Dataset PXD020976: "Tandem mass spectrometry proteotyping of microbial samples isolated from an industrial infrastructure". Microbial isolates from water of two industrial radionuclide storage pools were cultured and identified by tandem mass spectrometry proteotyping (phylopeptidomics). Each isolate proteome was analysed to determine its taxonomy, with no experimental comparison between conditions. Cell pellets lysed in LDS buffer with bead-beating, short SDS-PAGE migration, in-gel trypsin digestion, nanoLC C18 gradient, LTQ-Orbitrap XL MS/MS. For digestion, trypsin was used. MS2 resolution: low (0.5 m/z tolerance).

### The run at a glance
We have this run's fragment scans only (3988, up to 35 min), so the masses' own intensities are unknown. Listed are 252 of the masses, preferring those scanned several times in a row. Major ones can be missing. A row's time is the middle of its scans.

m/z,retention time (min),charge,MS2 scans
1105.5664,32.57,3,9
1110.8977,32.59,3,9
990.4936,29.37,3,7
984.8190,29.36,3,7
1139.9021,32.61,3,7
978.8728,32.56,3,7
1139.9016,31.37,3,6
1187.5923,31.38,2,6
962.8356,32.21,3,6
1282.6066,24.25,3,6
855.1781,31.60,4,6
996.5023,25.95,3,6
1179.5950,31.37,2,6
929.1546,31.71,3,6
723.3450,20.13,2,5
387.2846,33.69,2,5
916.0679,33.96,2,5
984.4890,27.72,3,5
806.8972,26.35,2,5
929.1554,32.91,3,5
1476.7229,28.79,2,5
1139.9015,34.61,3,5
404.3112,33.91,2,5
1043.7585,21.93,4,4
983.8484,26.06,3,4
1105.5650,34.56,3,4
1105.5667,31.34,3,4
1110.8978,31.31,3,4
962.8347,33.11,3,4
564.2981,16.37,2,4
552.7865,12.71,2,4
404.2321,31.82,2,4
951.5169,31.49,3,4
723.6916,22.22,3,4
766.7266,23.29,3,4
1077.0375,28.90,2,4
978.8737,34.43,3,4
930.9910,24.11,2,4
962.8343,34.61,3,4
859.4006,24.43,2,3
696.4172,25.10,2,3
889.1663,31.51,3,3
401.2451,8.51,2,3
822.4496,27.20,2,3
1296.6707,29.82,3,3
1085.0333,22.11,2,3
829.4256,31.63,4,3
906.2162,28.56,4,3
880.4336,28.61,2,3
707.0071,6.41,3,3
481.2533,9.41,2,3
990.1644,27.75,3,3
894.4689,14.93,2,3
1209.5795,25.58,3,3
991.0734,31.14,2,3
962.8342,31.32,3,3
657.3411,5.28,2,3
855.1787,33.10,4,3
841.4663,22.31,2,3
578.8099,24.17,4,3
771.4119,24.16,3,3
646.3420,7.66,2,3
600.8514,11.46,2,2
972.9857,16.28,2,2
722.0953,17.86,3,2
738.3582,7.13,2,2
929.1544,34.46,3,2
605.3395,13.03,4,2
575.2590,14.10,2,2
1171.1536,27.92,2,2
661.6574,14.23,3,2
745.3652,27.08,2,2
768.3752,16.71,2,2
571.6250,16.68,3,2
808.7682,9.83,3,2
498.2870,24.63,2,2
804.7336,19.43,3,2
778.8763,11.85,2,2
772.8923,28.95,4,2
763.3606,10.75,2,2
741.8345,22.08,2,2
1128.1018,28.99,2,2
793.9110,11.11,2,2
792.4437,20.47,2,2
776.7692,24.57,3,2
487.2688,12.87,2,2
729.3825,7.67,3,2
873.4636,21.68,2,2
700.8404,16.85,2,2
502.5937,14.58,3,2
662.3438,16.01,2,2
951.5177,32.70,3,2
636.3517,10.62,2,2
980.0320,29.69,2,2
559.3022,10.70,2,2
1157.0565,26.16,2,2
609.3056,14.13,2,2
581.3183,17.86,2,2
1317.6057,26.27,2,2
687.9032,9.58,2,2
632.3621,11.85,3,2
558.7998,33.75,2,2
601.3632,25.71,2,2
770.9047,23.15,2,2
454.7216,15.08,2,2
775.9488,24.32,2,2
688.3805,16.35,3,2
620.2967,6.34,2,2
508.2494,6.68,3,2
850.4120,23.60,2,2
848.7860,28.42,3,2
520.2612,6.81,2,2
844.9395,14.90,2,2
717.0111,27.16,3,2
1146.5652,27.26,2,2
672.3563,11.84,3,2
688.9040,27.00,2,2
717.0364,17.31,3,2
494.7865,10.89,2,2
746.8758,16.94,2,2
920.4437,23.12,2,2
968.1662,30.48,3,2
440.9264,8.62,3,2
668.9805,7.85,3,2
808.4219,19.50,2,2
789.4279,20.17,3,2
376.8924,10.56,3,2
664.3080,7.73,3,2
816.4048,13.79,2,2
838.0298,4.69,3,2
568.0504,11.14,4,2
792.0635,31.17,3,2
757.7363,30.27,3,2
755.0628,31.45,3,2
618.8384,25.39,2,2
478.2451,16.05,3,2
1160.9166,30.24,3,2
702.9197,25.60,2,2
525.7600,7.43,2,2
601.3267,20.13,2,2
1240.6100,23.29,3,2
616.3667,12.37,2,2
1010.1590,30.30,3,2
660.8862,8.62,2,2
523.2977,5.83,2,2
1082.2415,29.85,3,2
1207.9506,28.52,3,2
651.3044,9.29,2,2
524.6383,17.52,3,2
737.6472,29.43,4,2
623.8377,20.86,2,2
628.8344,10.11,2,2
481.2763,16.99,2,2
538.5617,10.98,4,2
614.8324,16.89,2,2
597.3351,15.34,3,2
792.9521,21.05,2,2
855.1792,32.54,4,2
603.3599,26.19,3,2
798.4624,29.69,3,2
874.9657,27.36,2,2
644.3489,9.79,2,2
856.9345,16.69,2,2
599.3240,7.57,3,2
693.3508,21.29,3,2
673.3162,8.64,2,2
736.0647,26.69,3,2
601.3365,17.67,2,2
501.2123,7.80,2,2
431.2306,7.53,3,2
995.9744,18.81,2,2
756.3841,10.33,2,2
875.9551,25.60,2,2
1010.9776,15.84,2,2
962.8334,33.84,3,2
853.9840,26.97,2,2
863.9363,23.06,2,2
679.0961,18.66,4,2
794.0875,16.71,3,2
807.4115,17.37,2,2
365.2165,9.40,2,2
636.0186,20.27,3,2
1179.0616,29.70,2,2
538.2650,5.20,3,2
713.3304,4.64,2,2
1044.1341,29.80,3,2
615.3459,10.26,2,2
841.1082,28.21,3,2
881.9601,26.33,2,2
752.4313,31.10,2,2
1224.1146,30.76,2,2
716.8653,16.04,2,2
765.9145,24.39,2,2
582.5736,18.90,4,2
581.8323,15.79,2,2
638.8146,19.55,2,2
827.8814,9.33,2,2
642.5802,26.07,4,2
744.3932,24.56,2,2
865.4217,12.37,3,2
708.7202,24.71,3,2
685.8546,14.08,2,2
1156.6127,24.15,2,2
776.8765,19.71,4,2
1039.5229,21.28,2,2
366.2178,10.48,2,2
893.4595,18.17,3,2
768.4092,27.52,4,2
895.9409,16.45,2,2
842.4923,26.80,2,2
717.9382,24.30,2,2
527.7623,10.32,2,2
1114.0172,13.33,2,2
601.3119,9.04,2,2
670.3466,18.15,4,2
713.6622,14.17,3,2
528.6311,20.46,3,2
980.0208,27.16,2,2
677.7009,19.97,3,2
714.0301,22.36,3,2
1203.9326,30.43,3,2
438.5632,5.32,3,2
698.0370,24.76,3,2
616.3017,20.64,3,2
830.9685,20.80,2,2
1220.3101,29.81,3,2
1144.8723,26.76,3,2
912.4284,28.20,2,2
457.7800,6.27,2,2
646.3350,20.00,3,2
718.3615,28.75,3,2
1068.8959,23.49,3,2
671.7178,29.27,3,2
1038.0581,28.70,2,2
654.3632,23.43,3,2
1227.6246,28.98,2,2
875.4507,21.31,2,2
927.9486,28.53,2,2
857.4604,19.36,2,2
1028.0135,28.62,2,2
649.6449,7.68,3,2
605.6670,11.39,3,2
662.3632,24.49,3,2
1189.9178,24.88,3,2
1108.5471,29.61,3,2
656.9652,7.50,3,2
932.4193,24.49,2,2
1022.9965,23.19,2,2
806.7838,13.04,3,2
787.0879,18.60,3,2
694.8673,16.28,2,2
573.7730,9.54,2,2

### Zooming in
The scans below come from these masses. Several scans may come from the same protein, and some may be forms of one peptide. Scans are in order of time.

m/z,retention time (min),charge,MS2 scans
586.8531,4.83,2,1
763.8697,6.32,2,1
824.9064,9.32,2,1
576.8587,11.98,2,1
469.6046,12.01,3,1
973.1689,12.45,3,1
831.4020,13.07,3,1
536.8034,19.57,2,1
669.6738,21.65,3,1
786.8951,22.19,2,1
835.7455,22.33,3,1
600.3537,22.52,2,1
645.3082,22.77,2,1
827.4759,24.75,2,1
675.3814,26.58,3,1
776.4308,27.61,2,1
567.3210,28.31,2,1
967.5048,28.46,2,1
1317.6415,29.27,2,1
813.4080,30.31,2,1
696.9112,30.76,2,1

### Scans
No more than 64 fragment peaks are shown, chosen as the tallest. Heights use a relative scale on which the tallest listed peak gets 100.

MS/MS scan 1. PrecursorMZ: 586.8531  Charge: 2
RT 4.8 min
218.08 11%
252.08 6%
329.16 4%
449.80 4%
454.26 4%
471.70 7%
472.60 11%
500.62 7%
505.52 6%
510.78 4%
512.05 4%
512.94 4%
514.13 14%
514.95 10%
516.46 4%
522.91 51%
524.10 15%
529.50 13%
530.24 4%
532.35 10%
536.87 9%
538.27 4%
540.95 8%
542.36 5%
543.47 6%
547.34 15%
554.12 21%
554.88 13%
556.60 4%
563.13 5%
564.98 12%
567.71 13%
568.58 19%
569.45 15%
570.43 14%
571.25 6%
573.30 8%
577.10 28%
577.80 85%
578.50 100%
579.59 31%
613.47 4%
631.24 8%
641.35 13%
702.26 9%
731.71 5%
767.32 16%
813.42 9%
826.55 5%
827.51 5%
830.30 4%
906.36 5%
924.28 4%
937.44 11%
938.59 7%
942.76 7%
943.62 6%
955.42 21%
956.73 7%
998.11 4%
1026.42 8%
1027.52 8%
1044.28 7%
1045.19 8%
Suggested sequence: KTIQAVGKEAK
How sure: 0.99
Not ruled out: none in contention
Protein: Cell shape-determining protein MreB (mreB, A0A1C0XC34, Ralstonia pickettii)
Ions assigned: [(577.80, "parent-H2O++"), (522.91, "y10++"), (955.42, "b9"), (641.35, "b6"), (472.60, "y9++"), (937.44, "b9-H2O"), (218.08, "y2"), (532.35, "y5"), (702.26, "y7"), (813.42, "y8-NH3"), (1026.42, "b10"), (631.24, "y6"), (826.55, "b8"), (542.36, "b5"), (329.16, "y3-H2O"), (454.26, "b4-NH3"), (830.30, "y8")]

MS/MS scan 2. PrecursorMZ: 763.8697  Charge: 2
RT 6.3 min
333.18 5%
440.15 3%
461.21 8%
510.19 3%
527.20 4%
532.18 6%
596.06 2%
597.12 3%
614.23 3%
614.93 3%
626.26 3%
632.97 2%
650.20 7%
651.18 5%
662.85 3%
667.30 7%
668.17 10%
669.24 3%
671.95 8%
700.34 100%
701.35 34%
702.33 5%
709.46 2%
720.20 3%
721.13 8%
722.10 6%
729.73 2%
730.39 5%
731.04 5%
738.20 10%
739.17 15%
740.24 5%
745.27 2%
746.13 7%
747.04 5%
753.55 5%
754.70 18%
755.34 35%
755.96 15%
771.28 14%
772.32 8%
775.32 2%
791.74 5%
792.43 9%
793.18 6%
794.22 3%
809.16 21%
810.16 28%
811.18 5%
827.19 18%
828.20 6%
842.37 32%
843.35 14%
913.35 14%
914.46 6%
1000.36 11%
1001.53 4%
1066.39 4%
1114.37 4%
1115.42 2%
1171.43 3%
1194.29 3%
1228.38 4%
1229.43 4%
Suggested sequence: SPNGGNSAAAPAAQTGR
How sure: 0.99
Not ruled out: none in contention
Protein: Protein HflC (hflC, A0A2N4TLY4, Ralstonia pickettii)
Ions assigned: [(700.34, "y7"), (701.35, "y7 iso1"), (842.37, "y9"), (810.16, "b10-NH3"), (809.16, "b10-H2O"), (827.19, "b10"), (754.70, "parent-H2O++"), (739.17, "b9-NH3"), (913.35, "y10"), (843.35, "y9 iso1"), (771.28, "y8"), (1000.36, "y11"), (738.20, "b9-H2O"), (668.17, "b8-NH3"), (461.21, "y4"), (671.95, "y15++"), (772.32, "y8 iso1"), (828.20, "b10 iso1"), (914.46, "y10 iso1"), (532.18, "y5"), (811.18, "b10-NH3 iso1"), (740.24, "b9-NH3 iso1"), (333.18, "y3"), (527.20, "b6"), (1066.39, "b13"), (1114.37, "y12"), (1001.53, "y11 iso1"), (720.20, "y16++"), (597.12, "b7-NH3"), (510.19, "b6-NH3"), (614.23, "b7"), (1171.43, "y13"), (669.24, "b8-NH3 iso1"), (1115.42, "y12 iso1"), (596.06, "b7-H2O")]

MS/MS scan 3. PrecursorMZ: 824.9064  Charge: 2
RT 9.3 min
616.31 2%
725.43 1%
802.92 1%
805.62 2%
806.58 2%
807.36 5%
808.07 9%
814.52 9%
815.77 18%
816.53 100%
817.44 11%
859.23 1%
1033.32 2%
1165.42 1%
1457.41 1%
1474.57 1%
Suggested sequence: QAGTFRENEQIAER
How sure: 0.90
Not ruled out: none in contention
Protein: Large ribosomal subunit assembly factor BipA (typA, A0ABN9I4T4, Ralstonia pickettii)
Ions assigned: [(815.77, "parent-H2O++"), (616.31, "y5"), (1033.32, "b9"), (1474.57, "b13")]

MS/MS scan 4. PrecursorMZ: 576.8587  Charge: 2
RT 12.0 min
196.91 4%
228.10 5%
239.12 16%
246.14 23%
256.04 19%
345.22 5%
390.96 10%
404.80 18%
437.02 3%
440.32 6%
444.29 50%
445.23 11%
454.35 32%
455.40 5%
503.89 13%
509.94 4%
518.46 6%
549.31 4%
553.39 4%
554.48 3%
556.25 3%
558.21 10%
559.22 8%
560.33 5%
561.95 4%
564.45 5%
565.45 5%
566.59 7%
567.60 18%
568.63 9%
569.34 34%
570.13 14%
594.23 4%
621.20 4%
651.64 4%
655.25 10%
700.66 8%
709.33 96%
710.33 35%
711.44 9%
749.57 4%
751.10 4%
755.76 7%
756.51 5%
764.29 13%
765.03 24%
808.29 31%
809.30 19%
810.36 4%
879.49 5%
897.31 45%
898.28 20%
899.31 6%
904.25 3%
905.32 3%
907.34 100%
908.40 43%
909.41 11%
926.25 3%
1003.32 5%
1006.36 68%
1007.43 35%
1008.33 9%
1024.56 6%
Suggested sequence: VRPLQDVVVK
How sure: 0.99
Not ruled out: none in contention
Protein: Large ribosomal subunit assembly factor BipA (typA, A0ABN9I4T4, Ralstonia pickettii)
Ions assigned: [(907.34, "b8"), (709.33, "b6"), (1006.36, "b9"), (444.29, "y4"), (897.31, "y8"), (908.40, "b8 iso1"), (1007.43, "b9 iso1"), (710.33, "b6 iso1"), (454.35, "b8++"), (808.29, "b7"), (246.14, "y2"), (898.28, "y8 iso1"), (809.30, "b7 iso1"), (256.04, "b2"), (404.80, "b7++"), (567.60, "parent-H2O++"), (239.12, "b2-NH3"), (503.89, "b9++"), (445.23, "y4 iso1"), (345.22, "y3"), (594.23, "b5")]

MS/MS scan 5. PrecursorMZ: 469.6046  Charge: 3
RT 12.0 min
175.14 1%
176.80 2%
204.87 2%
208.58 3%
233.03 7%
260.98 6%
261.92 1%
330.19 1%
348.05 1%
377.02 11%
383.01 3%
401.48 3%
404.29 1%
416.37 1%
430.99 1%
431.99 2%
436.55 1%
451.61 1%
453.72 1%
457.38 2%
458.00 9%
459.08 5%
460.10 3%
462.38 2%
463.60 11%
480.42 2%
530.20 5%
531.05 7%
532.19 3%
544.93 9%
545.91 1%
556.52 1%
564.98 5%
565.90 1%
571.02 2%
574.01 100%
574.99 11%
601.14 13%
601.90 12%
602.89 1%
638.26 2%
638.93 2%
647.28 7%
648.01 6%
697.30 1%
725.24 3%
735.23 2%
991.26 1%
Suggested sequence: LFSGTKIEDLKR
How sure: 0.99
Not ruled out: none in contention
Protein: Outer membrane protein assembly factor BamC (bamC, A0A2P4RJL2, Ralstonia pickettii)
Ions assigned: [(574.01, "y10++"), (377.02, "y10-H2O+++ or a4"), (463.60, "parent-H2O+++"), (233.03, "a2"), (647.28, "y11++"), (260.98, "b2"), (564.98, "y10-H2O++"), (530.20, "y9++"), (208.58, "y3++"), (383.01, "y10+++"), (431.99, "y11+++")]

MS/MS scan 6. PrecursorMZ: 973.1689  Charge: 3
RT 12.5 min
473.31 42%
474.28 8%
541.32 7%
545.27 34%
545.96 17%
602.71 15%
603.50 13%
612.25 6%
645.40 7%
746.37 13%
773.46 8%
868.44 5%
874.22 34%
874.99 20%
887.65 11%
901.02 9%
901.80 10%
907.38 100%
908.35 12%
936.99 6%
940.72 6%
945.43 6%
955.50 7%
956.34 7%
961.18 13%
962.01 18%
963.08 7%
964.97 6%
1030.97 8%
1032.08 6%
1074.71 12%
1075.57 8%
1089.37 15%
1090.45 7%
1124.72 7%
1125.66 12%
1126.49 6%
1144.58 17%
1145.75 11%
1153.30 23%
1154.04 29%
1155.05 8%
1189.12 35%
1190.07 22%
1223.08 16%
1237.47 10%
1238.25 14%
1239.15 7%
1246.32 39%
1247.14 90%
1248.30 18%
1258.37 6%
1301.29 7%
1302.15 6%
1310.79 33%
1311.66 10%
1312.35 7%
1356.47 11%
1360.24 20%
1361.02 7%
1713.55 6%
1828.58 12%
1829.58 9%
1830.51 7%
Suggested sequence: VVVKDAGTSSTVLVQNDDGSAQTGDIGKR
How sure: 0.99
Not ruled out: none in contention
Protein: Outer membrane protein assembly factor BamC (bamC, A0A2P4RJL2, Ralstonia pickettii)
Ions assigned: [(907.38, "y27+++"), (473.31, "y4"), (1246.32, "y25++"), (1189.12, "y24++"), (874.22, "y8 or y26+++"), (545.27, "y11++"), (1310.79, "y26++"), (1154.04, "y23++"), (1360.24, "y27++"), (1144.58, "b12"), (1223.08, "b25++"), (602.71, "y12++"), (1089.37, "y11"), (746.37, "y7"), (1828.58, "b18"), (1074.71, "y21++"), (1145.75, "b12 iso1"), (1356.47, "b14"), (887.65, "y17++"), (1237.47, "y25-H2O++"), (1829.58, "b18 iso1"), (474.28, "y4 iso1"), (1030.97, "y20++"), (541.32, "b5"), (1090.45, "y11 iso1"), (645.40, "y6"), (612.25, "b6"), (945.43, "y9"), (936.99, "y18++")]

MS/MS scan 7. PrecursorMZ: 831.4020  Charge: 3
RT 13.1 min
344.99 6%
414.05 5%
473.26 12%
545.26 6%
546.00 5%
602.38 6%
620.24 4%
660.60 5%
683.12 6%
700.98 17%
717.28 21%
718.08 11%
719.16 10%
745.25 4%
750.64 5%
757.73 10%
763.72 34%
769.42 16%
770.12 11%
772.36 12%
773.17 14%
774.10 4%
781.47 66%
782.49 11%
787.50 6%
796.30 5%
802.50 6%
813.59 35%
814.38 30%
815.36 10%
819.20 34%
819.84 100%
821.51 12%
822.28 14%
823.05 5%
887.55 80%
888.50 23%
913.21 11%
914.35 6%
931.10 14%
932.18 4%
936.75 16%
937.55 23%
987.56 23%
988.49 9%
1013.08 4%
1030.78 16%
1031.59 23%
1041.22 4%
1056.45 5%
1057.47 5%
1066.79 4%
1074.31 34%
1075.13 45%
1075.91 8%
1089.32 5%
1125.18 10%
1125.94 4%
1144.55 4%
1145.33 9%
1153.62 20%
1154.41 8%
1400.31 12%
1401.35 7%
Compared with scan 6, this peptide measures about 425.30 Da lighter. Recurring here: scan 6's y4, y11++, y17++, y21++ and y23++.
Suggested sequence: DAGTSSTVLVQNDDGSAQTGDIGKR
How sure: 0.99
Not ruled out: none in contention
Protein: Outer membrane protein assembly factor BamC (bamC, A0A2P4RJL2, Ralstonia pickettii)
Ions assigned: [(887.55, "y17++"), (781.47, "y15++"), (1074.31, "y21++"), (987.56, "y19++"), (717.28, "y14++"), (1153.62, "y23++"), (769.42, "y23+++"), (772.36, "y15-H2O++"), (473.26, "y4"), (1125.18, "y22++"), (344.99, "b4"), (602.38, "b7-H2O"), (545.26, "y11++"), (750.64, "y22+++"), (660.60, "y13++"), (414.05, "b5-H2O"), (1144.55, "y23-H2O++"), (620.24, "b7")]

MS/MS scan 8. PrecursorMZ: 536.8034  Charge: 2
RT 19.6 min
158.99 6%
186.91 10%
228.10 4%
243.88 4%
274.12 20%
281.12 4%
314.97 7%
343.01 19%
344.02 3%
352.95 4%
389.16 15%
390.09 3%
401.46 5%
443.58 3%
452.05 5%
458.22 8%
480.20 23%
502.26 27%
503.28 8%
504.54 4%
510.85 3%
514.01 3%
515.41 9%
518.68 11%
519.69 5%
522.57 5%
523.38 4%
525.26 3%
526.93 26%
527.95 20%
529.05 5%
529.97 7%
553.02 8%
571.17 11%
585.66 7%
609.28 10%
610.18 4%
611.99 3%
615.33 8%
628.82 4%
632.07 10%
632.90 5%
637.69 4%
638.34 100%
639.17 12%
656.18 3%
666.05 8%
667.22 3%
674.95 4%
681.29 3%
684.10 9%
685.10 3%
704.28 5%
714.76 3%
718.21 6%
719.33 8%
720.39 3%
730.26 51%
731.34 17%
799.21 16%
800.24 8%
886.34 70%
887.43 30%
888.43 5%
Suggested sequence: SVGVDIIDVR
How sure: 0.99
Not ruled out: none in contention
Protein: Protein HflC (hflC, A0A2N4TLY4, Ralstonia pickettii)
Ions assigned: [(886.34, "y8"), (730.26, "y6"), (887.43, "y8 iso1"), (502.26, "y4"), (274.12, "y2"), (343.01, "b4"), (731.34, "y6 iso1"), (799.21, "b8"), (389.16, "y3"), (571.17, "b6"), (186.91, "b2"), (684.10, "b7"), (615.33, "y5"), (503.28, "y4 iso1"), (800.24, "b8 iso1"), (458.22, "b5"), (314.97, "a4"), (158.99, "a2"), (243.88, "b3"), (685.10, "b7 iso1"), (390.09, "y3 iso1")]

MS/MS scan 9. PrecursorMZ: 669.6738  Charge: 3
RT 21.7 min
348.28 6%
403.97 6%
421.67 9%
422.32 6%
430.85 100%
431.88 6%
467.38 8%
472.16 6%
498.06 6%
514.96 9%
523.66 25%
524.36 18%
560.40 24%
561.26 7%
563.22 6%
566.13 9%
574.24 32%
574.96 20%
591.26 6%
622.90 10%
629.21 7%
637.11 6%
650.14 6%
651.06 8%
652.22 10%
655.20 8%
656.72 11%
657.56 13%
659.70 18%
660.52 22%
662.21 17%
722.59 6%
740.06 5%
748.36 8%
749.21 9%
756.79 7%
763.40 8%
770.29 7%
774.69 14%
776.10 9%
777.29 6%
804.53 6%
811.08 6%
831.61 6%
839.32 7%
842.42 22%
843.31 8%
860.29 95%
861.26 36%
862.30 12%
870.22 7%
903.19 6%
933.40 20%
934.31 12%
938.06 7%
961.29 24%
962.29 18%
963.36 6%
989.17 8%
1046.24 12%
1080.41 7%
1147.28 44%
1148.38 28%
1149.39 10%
Suggested sequence: GKDVYLGDIWPTSDEIAK
How sure: 0.99
Not ruled out: none in contention
Protein: Aconitate hydratase (acnA, A0ABN9I4L4, Ralstonia pickettii)
Ions assigned: [(430.85, "y8++"), (860.29, "y8"), (1147.28, "b10"), (861.26, "y8 iso1"), (574.24, "b10++"), (1148.38, "b10 iso1"), (523.66, "y9++"), (961.29, "b9"), (574.96, "y5"), (962.29, "b9 iso1"), (662.21, "y6"), (774.69, "b14++"), (1046.24, "y9"), (622.90, "b11++"), (563.22, "b5"), (722.59, "y13++")]

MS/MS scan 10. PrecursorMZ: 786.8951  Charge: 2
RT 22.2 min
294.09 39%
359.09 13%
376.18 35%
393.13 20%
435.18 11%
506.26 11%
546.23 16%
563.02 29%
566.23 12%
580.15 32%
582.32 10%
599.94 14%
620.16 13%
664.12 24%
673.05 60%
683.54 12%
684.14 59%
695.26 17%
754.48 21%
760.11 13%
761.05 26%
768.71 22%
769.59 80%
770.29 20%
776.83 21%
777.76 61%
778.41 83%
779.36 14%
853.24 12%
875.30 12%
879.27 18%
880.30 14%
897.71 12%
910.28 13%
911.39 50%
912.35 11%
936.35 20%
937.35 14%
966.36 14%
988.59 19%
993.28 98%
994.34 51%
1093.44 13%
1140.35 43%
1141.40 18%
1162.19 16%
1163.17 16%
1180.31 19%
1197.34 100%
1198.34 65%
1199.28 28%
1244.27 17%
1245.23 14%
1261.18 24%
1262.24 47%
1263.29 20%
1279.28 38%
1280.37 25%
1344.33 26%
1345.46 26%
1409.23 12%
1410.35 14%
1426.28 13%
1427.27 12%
Suggested sequence: NNFGFGGTNGTLVFK
How sure: 0.99
Not ruled out: none in contention
Protein: 3-oxoacyl-[acyl-carrier-protein] synthase 2 (fabF, A0A2N4TXP7, Ralstonia pickettii)
Ions assigned: [(1197.34, "y12"), (993.28, "y10"), (1198.34, "y12 iso1"), (777.76, "parent-H2O++"), (673.05, "y13++"), (994.34, "y10 iso1"), (1140.35, "y11"), (294.09, "y2"), (1279.28, "b13"), (580.15, "b5"), (563.02, "b5-NH3"), (1344.33, "y13"), (1345.46, "y13 iso1"), (1280.37, "b13 iso1"), (664.12, "y6"), (936.35, "y9"), (393.13, "y3"), (1180.31, "b12"), (1141.40, "y11 iso1"), (879.27, "y8"), (1162.19, "b12-H2O"), (966.36, "b10"), (937.35, "y9 iso1"), (760.11, "y7-H2O"), (359.09, "b3-NH3"), (620.16, "b6-NH3"), (1426.28, "b14"), (1427.27, "b14 iso1"), (506.26, "y4")]

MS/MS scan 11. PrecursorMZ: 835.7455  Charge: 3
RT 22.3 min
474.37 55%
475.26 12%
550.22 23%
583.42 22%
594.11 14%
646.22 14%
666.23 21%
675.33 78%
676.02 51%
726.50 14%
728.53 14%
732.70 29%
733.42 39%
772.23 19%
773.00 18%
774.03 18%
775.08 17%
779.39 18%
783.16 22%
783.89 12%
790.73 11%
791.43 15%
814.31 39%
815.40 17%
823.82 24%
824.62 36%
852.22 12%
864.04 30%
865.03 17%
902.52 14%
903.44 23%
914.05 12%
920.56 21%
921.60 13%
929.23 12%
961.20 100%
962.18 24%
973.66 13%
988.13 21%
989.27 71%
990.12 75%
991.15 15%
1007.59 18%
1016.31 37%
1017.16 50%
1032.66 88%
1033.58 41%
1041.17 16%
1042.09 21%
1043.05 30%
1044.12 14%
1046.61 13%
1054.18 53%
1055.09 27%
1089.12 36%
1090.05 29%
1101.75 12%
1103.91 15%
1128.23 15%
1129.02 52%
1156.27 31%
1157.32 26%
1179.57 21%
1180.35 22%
Suggested sequence: GTGLISHIFDDYSPVKEGDLGER
How sure: 0.99
Not ruled out: none in contention
Protein: Large ribosomal subunit assembly factor BipA (typA, A0ABN9I4T4, Ralstonia pickettii)
Ions assigned: [(1032.66, "y18++"), (675.33, "y12++"), (989.27, "y17++"), (474.37, "y4"), (1016.31, "b19++"), (1089.12, "y19++"), (864.04, "y15++"), (903.44, "y8"), (666.23, "b7"), (920.56, "y16++"), (779.39, "b8"), (594.11, "y11++"), (646.22, "y6"), (475.26, "y4 iso1"), (1101.75, "b21++"), (790.73, "y14++")]

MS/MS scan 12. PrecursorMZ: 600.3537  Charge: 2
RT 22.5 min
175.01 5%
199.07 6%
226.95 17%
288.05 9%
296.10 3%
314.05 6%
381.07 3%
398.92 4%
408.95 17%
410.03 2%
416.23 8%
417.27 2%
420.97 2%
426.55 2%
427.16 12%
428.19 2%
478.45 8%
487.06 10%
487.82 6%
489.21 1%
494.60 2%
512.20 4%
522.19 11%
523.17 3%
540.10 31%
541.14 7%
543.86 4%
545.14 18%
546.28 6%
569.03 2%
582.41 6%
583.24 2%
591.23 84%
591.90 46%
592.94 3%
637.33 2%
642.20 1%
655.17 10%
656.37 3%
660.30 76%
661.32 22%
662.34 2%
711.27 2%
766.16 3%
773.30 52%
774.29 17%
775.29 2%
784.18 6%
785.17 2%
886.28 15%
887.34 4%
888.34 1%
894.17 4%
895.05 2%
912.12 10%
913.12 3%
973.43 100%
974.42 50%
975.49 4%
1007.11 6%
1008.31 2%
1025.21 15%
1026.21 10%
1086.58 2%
Suggested sequence: ILSLLDEQLR
How sure: 0.99
Not ruled out: none in contention
Protein: Outer membrane protein assembly factor BamC (bamC, A0A2P4RJL2, Ralstonia pickettii)
Ions assigned: [(973.43, "y8"), (591.23, "parent-H2O++"), (660.30, "y5"), (773.30, "y6"), (974.42, "y8 iso1"), (540.10, "b5"), (661.32, "y5 iso1"), (545.14, "y4"), (408.95, "b4-H2O"), (226.95, "b2"), (774.29, "y6 iso1"), (1025.21, "b9"), (886.28, "y7"), (427.16, "b4"), (522.19, "b5-H2O"), (487.06, "y8++"), (912.12, "b8"), (1026.21, "b9 iso1"), (655.17, "b6"), (288.05, "y2"), (416.23, "y3"), (541.14, "b5 iso1"), (314.05, "b3"), (199.07, "a2"), (784.18, "b7"), (546.28, "y4 iso1"), (175.01, "y1"), (512.20, "a5"), (543.86, "y9++"), (887.34, "y7 iso1"), (523.17, "b5-H2O iso1"), (296.10, "b3-H2O"), (766.16, "b7-H2O"), (913.12, "b8 iso1"), (410.03, "b4-H2O iso1"), (428.19, "b4 iso1"), (1086.58, "y9"), (785.17, "b7 iso1"), (417.27, "y3 iso1"), (637.33, "b6-H2O"), (642.20, "y5-H2O")]

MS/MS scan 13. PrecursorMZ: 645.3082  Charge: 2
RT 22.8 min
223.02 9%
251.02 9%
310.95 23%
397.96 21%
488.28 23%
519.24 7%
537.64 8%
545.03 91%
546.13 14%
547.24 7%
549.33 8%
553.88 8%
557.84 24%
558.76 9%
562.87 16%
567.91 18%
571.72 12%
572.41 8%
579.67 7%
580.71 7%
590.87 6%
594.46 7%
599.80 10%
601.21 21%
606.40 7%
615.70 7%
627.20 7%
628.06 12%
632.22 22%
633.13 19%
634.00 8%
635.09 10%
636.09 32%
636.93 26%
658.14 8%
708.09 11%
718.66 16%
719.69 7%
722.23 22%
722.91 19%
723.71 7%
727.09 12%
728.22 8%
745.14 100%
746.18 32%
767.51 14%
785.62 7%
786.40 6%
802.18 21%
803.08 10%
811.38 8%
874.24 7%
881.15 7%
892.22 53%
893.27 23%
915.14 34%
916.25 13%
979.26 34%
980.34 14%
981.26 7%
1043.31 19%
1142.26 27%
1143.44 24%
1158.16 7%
Suggested sequence: MDKLGSIFSYE
How sure: 0.99
Not ruled out: none in contention
Protein: Cell shape-determining protein MreB (mreB, A0A1C0XC34, Ralstonia pickettii)
Ions assigned: [(745.14, "y6"), (545.03, "y4 or b5"), (892.22, "b8"), (979.26, "b9"), (915.14, "y8"), (746.18, "y6 iso1"), (636.09, "parent-H2O++"), (1142.26, "b10"), (1143.44, "b10 iso1"), (893.27, "b8 iso1"), (310.95, "y2"), (632.22, "b6"), (397.96, "y3"), (802.18, "y7"), (1043.31, "y9"), (980.34, "b9 iso1"), (916.25, "y8 iso1"), (727.09, "y6-H2O or b7-H2O"), (571.72, "b10++"), (803.08, "y7 iso1"), (658.14, "y5"), (874.24, "b8-H2O"), (579.67, "y10++")]

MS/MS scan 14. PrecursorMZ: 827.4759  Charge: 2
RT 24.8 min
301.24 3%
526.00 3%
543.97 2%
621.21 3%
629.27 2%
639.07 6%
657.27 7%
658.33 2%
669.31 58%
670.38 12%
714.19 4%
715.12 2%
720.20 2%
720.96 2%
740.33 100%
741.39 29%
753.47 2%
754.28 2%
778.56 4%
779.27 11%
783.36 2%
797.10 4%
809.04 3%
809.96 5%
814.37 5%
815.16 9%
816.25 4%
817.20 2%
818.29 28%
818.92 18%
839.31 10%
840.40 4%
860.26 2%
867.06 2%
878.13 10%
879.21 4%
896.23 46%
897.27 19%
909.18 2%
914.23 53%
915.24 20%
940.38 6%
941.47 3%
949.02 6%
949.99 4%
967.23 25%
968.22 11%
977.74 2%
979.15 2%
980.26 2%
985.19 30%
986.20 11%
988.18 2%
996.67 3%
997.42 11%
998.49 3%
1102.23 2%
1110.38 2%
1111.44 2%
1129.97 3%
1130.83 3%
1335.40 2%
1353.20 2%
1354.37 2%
Suggested sequence: TLTLDLGTVAPSLAGPK
How sure: 0.99
Not ruled out: none in contention
Protein: Aconitate hydratase (acnA, A0ABN9I4L4, Ralstonia pickettii)
Ions assigned: [(740.33, "y8"), (669.31, "y7"), (914.23, "b9"), (741.39, "y8 iso1"), (818.29, "parent-H2O++"), (915.24, "b9 iso1"), (670.38, "y7 iso1"), (997.42, "y11"), (839.31, "y9"), (815.16, "b8"), (657.27, "b6"), (940.38, "y10"), (840.40, "y9 iso1"), (816.25, "b8 iso1"), (714.19, "b7"), (941.47, "y10 iso1"), (998.49, "y11 iso1"), (526.00, "b5-H2O"), (1110.38, "y12"), (720.20, "y15++"), (658.33, "b6 iso1"), (715.12, "b7 iso1"), (1111.44, "y12 iso1")]

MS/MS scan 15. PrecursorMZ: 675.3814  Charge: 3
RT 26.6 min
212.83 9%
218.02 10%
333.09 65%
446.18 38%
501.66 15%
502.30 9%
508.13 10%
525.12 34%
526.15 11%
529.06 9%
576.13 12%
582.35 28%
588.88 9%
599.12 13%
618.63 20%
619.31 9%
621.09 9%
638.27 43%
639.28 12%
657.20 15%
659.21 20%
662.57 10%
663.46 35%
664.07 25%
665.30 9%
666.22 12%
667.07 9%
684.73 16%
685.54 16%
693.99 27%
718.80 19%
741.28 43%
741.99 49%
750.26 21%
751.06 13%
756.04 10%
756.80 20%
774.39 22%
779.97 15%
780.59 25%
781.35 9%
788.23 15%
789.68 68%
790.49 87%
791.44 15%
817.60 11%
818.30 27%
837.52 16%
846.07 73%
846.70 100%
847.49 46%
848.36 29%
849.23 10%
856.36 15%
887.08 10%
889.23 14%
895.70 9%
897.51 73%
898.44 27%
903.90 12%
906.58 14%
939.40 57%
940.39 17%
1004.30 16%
Suggested sequence: VLVNVLPLTADTENVIDAK
How sure: 0.99
Not ruled out: none in contention
Protein: Glyoxylate/hydroxypyruvate reductase A (GJQ57_06350, A0A7X2HKQ2, Ralstonia pickettii)
Ions assigned: [(846.70, "b16++"), (789.68, "b15++"), (333.09, "y3"), (939.40, "b18++"), (638.27, "b6"), (446.18, "y4"), (525.12, "b5"), (693.99, "y13++"), (750.26, "y14++"), (659.21, "y6"), (618.63, "b12++"), (837.52, "b16-H2O++"), (1004.30, "y9"), (788.23, "y7"), (906.58, "y17++"), (889.23, "y8"), (639.28, "b6 iso1"), (903.90, "b17++"), (526.15, "b5 iso1"), (508.13, "b5-NH3"), (218.02, "y2"), (212.83, "b2"), (588.88, "y11++")]

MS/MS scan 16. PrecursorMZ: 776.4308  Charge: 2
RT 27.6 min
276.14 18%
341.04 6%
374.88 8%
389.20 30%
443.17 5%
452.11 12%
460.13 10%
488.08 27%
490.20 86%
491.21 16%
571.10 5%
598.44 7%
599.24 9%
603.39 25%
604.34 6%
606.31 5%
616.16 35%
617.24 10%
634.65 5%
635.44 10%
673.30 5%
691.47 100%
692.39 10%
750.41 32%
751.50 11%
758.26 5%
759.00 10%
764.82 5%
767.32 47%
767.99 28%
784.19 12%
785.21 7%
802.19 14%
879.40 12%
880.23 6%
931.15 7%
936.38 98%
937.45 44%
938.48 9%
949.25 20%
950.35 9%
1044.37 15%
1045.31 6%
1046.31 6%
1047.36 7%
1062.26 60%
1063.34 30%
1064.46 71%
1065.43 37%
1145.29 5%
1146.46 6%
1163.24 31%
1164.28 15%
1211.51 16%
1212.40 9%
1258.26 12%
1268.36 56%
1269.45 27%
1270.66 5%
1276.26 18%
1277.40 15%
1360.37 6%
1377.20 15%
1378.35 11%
Suggested sequence: GLIGFQGEFLTLTR
How sure: 0.99
Not ruled out: none in contention
Protein: Large ribosomal subunit assembly factor BipA (typA, A0ABN9I4T4, Ralstonia pickettii)
Ions assigned: [(691.47, "y12++"), (936.38, "y8"), (490.20, "y4"), (1064.46, "y9"), (1062.26, "b10"), (1268.36, "y11"), (767.32, "parent-H2O++"), (937.45, "y8 iso1"), (1065.43, "y9 iso1"), (616.16, "b6"), (750.41, "y6"), (1163.24, "b11"), (389.20, "y3"), (1063.34, "b10 iso1"), (1269.45, "y11 iso1"), (488.08, "b5"), (603.39, "y5"), (949.25, "b9"), (276.14, "y2"), (491.21, "y4 iso1"), (1211.51, "y10"), (1044.37, "b10-H2O"), (1164.28, "b11 iso1"), (802.19, "b8"), (879.40, "y7"), (784.19, "b8-H2O"), (751.50, "y6 iso1"), (460.13, "a5"), (617.24, "b6 iso1"), (1212.40, "y10 iso1"), (599.24, "b6-NH3"), (950.35, "b9 iso1"), (1047.36, "y9-NH3"), (931.15, "b9-H2O"), (604.34, "y5 iso1"), (1046.31, "y9-H2O"), (1146.46, "b11-NH3"), (880.23, "y7 iso1"), (341.04, "b4"), (634.65, "y11++"), (1145.29, "b11-H2O"), (606.31, "y10++"), (673.30, "b7")]

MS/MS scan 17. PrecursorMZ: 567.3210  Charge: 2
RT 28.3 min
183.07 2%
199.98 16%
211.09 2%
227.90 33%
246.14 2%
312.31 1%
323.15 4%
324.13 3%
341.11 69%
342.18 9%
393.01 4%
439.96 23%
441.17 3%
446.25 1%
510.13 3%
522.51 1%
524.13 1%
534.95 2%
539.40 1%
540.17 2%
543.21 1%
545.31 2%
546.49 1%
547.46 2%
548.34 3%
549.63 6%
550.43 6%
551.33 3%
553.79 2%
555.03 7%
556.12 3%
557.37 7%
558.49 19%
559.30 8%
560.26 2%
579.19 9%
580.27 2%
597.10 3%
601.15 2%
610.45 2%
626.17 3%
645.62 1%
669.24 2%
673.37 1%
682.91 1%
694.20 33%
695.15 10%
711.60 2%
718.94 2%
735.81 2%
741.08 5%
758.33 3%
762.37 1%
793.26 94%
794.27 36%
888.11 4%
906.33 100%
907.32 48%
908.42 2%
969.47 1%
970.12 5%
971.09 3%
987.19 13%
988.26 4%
Suggested sequence: NLLVDWFVK
How sure: 0.99
Not ruled out: none in contention
Protein: Protein HflC (hflC, A0A2N4TLY4, Ralstonia pickettii)
Ions assigned: [(906.33, "y7"), (793.26, "y6"), (341.11, "b3"), (907.32, "y7 iso1"), (794.27, "y6 iso1"), (227.90, "b2"), (694.20, "y5"), (439.96, "b4"), (199.98, "a2"), (987.19, "b8"), (695.15, "y5 iso1"), (579.19, "y4"), (555.03, "b5"), (741.08, "b6"), (988.26, "b8 iso1"), (323.15, "b3-H2O"), (393.01, "y3"), (556.12, "b5 iso1"), (510.13, "y8++"), (580.27, "y4 iso1")]

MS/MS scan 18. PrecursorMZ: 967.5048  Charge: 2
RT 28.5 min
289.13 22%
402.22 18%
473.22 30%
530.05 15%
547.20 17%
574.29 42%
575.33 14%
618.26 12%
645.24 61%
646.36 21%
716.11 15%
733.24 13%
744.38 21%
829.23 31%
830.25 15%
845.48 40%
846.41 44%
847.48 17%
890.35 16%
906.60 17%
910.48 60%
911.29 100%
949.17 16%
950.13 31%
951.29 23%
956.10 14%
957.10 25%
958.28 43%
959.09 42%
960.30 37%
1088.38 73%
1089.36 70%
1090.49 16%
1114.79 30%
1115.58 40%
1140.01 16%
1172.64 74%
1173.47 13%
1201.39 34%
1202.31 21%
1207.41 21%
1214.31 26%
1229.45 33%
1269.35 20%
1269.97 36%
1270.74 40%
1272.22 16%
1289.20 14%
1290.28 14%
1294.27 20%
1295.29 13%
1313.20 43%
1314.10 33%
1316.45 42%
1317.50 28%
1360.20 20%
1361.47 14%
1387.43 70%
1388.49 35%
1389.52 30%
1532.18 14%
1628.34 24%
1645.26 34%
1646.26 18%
Suggested sequence: YGLNVADIQDTVATAIGGR
How sure: 0.99
Not ruled out: none in contention
Protein: Cobalt-zinc-cadmium resistance protein CzcA (czcA_1, A0A2P4REB6, Ralstonia pickettii)
Ions assigned: [(1088.38, "y11"), (1387.43, "y14"), (645.24, "y7"), (846.41, "b8"), (958.28, "parent-H2O++"), (574.29, "y6"), (1316.45, "y13"), (845.48, "y9"), (1388.49, "y14 iso1"), (1201.39, "y12"), (829.23, "b8-NH3"), (473.22, "y5"), (1317.50, "y13 iso1"), (289.13, "y3"), (1202.31, "y12 iso1"), (646.36, "y7 iso1"), (744.38, "y8"), (402.22, "y4"), (547.20, "b5"), (847.48, "b8 iso1"), (530.05, "b5-NH3"), (716.11, "b7-NH3"), (830.25, "b8-NH3 iso1"), (575.33, "y6 iso1"), (733.24, "b7"), (618.26, "b6")]

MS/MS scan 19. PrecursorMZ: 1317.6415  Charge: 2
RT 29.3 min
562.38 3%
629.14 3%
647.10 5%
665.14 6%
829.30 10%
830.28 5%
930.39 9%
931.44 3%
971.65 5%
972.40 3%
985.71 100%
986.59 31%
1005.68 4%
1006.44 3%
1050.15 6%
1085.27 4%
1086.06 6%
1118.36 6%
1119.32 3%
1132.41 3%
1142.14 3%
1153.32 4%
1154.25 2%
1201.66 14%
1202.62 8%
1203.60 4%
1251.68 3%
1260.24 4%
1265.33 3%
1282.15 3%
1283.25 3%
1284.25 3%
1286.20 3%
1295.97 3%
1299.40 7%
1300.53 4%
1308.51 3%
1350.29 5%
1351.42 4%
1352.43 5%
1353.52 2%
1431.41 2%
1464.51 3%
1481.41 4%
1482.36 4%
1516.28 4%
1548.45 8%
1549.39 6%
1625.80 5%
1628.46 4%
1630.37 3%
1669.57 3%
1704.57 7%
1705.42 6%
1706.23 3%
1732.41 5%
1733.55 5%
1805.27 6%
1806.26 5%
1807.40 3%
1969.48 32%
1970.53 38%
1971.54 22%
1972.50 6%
Suggested sequence: STYIAEPPFFESFGMTPVAASASVK
How sure: 0.50
Not ruled out: STYIAEPPFFESFGMTPAVASASVK, 0.40
More than one sequence is compatible with the scan.
Ions assigned (first sequence): [(985.71, "y19++"), (829.30, "y9"), (930.39, "y10"), (1704.57, "b15"), (1118.36, "y12"), (665.14, "b6"), (1705.42, "b15 iso1"), (830.28, "y9 iso1"), (647.10, "b6-H2O"), (1153.32, "b10"), (1119.32, "y12 iso1"), (931.44, "y10 iso1"), (1308.51, "parent-H2O++"), (1464.51, "y15-NH3"), (1154.25, "b10 iso1")]

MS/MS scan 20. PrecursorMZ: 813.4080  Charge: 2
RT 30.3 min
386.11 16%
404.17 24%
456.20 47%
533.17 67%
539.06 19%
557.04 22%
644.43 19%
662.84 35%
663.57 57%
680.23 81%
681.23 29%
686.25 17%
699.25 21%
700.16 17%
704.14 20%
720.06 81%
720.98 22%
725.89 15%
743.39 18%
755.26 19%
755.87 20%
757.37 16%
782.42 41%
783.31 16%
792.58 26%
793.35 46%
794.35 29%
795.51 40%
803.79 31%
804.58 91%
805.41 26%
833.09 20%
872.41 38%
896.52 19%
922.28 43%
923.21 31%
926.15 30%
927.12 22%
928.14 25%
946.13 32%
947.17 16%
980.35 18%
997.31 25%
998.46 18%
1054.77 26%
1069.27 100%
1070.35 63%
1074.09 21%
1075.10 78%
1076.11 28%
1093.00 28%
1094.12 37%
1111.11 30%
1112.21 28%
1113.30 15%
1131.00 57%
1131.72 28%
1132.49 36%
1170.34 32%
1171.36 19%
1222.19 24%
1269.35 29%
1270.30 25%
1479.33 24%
Suggested sequence: LDGASLFELFEQEK
How sure: 0.99
Not ruled out: none in contention
Protein: Long-chain-fatty-acid--CoA ligase (GJQ57_21360, A0A7X2HR88, Ralstonia pickettii)
Ions assigned: [(1069.27, "y8"), (804.58, "parent-H2O++"), (680.23, "y5"), (533.17, "y4"), (1070.35, "y8 iso1"), (793.35, "y6"), (922.28, "y7"), (946.13, "b9"), (923.21, "y7 iso1"), (1269.35, "y10"), (794.35, "y6 iso1"), (681.23, "y5 iso1"), (1270.30, "y10 iso1"), (404.17, "y3"), (557.04, "b6"), (699.25, "y12++"), (833.09, "b8"), (704.14, "b7"), (539.06, "b6-H2O"), (686.25, "b7-H2O"), (947.17, "b9 iso1"), (386.11, "y3-H2O")]

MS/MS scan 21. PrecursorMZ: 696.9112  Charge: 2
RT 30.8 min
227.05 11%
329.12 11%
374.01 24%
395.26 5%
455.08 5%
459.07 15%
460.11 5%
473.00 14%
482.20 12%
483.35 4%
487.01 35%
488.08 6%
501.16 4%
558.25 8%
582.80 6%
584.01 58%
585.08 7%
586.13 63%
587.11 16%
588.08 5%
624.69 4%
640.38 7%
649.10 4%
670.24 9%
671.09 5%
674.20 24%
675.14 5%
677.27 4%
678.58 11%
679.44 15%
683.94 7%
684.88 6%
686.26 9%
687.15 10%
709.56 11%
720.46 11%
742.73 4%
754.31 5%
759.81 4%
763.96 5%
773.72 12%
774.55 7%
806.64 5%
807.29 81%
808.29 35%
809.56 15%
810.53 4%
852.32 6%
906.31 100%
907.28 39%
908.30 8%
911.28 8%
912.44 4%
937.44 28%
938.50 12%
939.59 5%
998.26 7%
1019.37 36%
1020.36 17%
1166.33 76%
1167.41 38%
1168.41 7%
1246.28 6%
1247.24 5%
Suggested sequence: ILFIVDPLSTFK
How sure: 0.99
Not ruled out: none in contention
Protein: Glutathione synthetase (gshB, A0A7X2L9V4, Ralstonia pickettii)
Ions assigned: [(906.31, "y8"), (807.29, "y7"), (1166.33, "y10"), (586.13, "b5"), (584.01, "y10++"), (907.28, "y8 iso1"), (1167.41, "y10 iso1"), (1019.37, "y9"), (487.01, "b4"), (808.29, "y7 iso1"), (674.20, "y6-H2O"), (374.01, "b3"), (1020.36, "y9 iso1"), (587.11, "b5 iso1"), (459.07, "a4"), (482.20, "y4"), (227.05, "b2"), (911.28, "b8"), (558.25, "a5"), (998.26, "b9"), (640.38, "y11++"), (488.08, "b4 iso1"), (912.44, "b8 iso1"), (483.35, "y4 iso1")]

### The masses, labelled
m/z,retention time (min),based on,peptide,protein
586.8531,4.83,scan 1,KTIQAVGKEAK,mreB
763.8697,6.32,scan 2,SPNGGNSAAAPAAQTGR,hflC
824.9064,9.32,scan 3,QAGTFRENEQIAER,typA
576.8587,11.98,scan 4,VRPLQDVVVK,typA
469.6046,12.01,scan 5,LFSGTKIEDLKR,bamC
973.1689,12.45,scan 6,VVVKDAGTSSTVLVQNDDGSAQTGDIGKR,bamC
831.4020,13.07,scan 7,DAGTSSTVLVQNDDGSAQTGDIGKR,bamC
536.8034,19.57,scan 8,SVGVDIIDVR,hflC
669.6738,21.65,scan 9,GKDVYLGDIWPTSDEIAK,acnA
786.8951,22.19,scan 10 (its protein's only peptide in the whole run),NNFGFGGTNGTLVFK,fabF (rests on one peptide)
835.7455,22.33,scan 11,GTGLISHIFDDYSPVKEGDLGER,typA
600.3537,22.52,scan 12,ILSLLDEQLR,bamC
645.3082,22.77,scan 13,MDKLGSIFSYE,mreB
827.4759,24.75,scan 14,TLTLDLGTVAPSLAGPK,acnA
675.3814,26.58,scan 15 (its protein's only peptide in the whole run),VLVNVLPLTADTENVIDAK,Glyoxylate/hydroxypyruvate reductase A (A0A7X2HKQ2) (rests on one peptide)
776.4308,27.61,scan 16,GLIGFQGEFLTLTR,typA
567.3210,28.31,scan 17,NLLVDWFVK,hflC
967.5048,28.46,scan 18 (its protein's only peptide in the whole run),YGLNVADIQDTVATAIGGR,Cobalt-zinc-cadmium resistance protein CzcA (A0A2P4REB6) (rests on one peptide)
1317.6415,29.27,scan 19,STYIAEPPFFESFGMTPVAASASVK (uncertain),-
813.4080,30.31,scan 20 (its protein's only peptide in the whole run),LDGASLFELFEQEK,Long-chain-fatty-acid--CoA ligase (A0A7X2HR88) (rests on one peptide)
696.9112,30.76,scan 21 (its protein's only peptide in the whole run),ILFIVDPLSTFK,gshB (rests on one peptide)

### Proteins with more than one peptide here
- Scans 1 and 13: 2 peptides of Cell shape-determining protein MreB (mreB, A0A1C0XC34, Ralstonia pickettii). These scans cover residues 51-61 and 337-347 of its 347 residues.
- Scans 2, 8 and 17: 3 peptides of Protein HflC (hflC, A0A2N4TLY4, Ralstonia pickettii). These scans cover residues 84-92, 158-167 and 286-302 of its 304 residues.
- Scans 3, 4, 11 and 16: 4 peptides of Large ribosomal subunit assembly factor BipA (typA, A0ABN9I4T4, Ralstonia pickettii). These scans cover residues 27-40, 230-239 and 447-483 of its 606 residues.
- Scans 5, 6, 7 and 12: 4 peptides of Outer membrane protein assembly factor BamC (bamC, A0A2P4RJL2, Ralstonia pickettii). These scans cover residues 343-354 and 360-398 of its 398 residues.
- Scans 9 and 14: 2 peptides of Aconitate hydratase (acnA, A0ABN9I4L4, Ralstonia pickettii). These scans cover residues 360-376 and 580-597 of its 901 residues.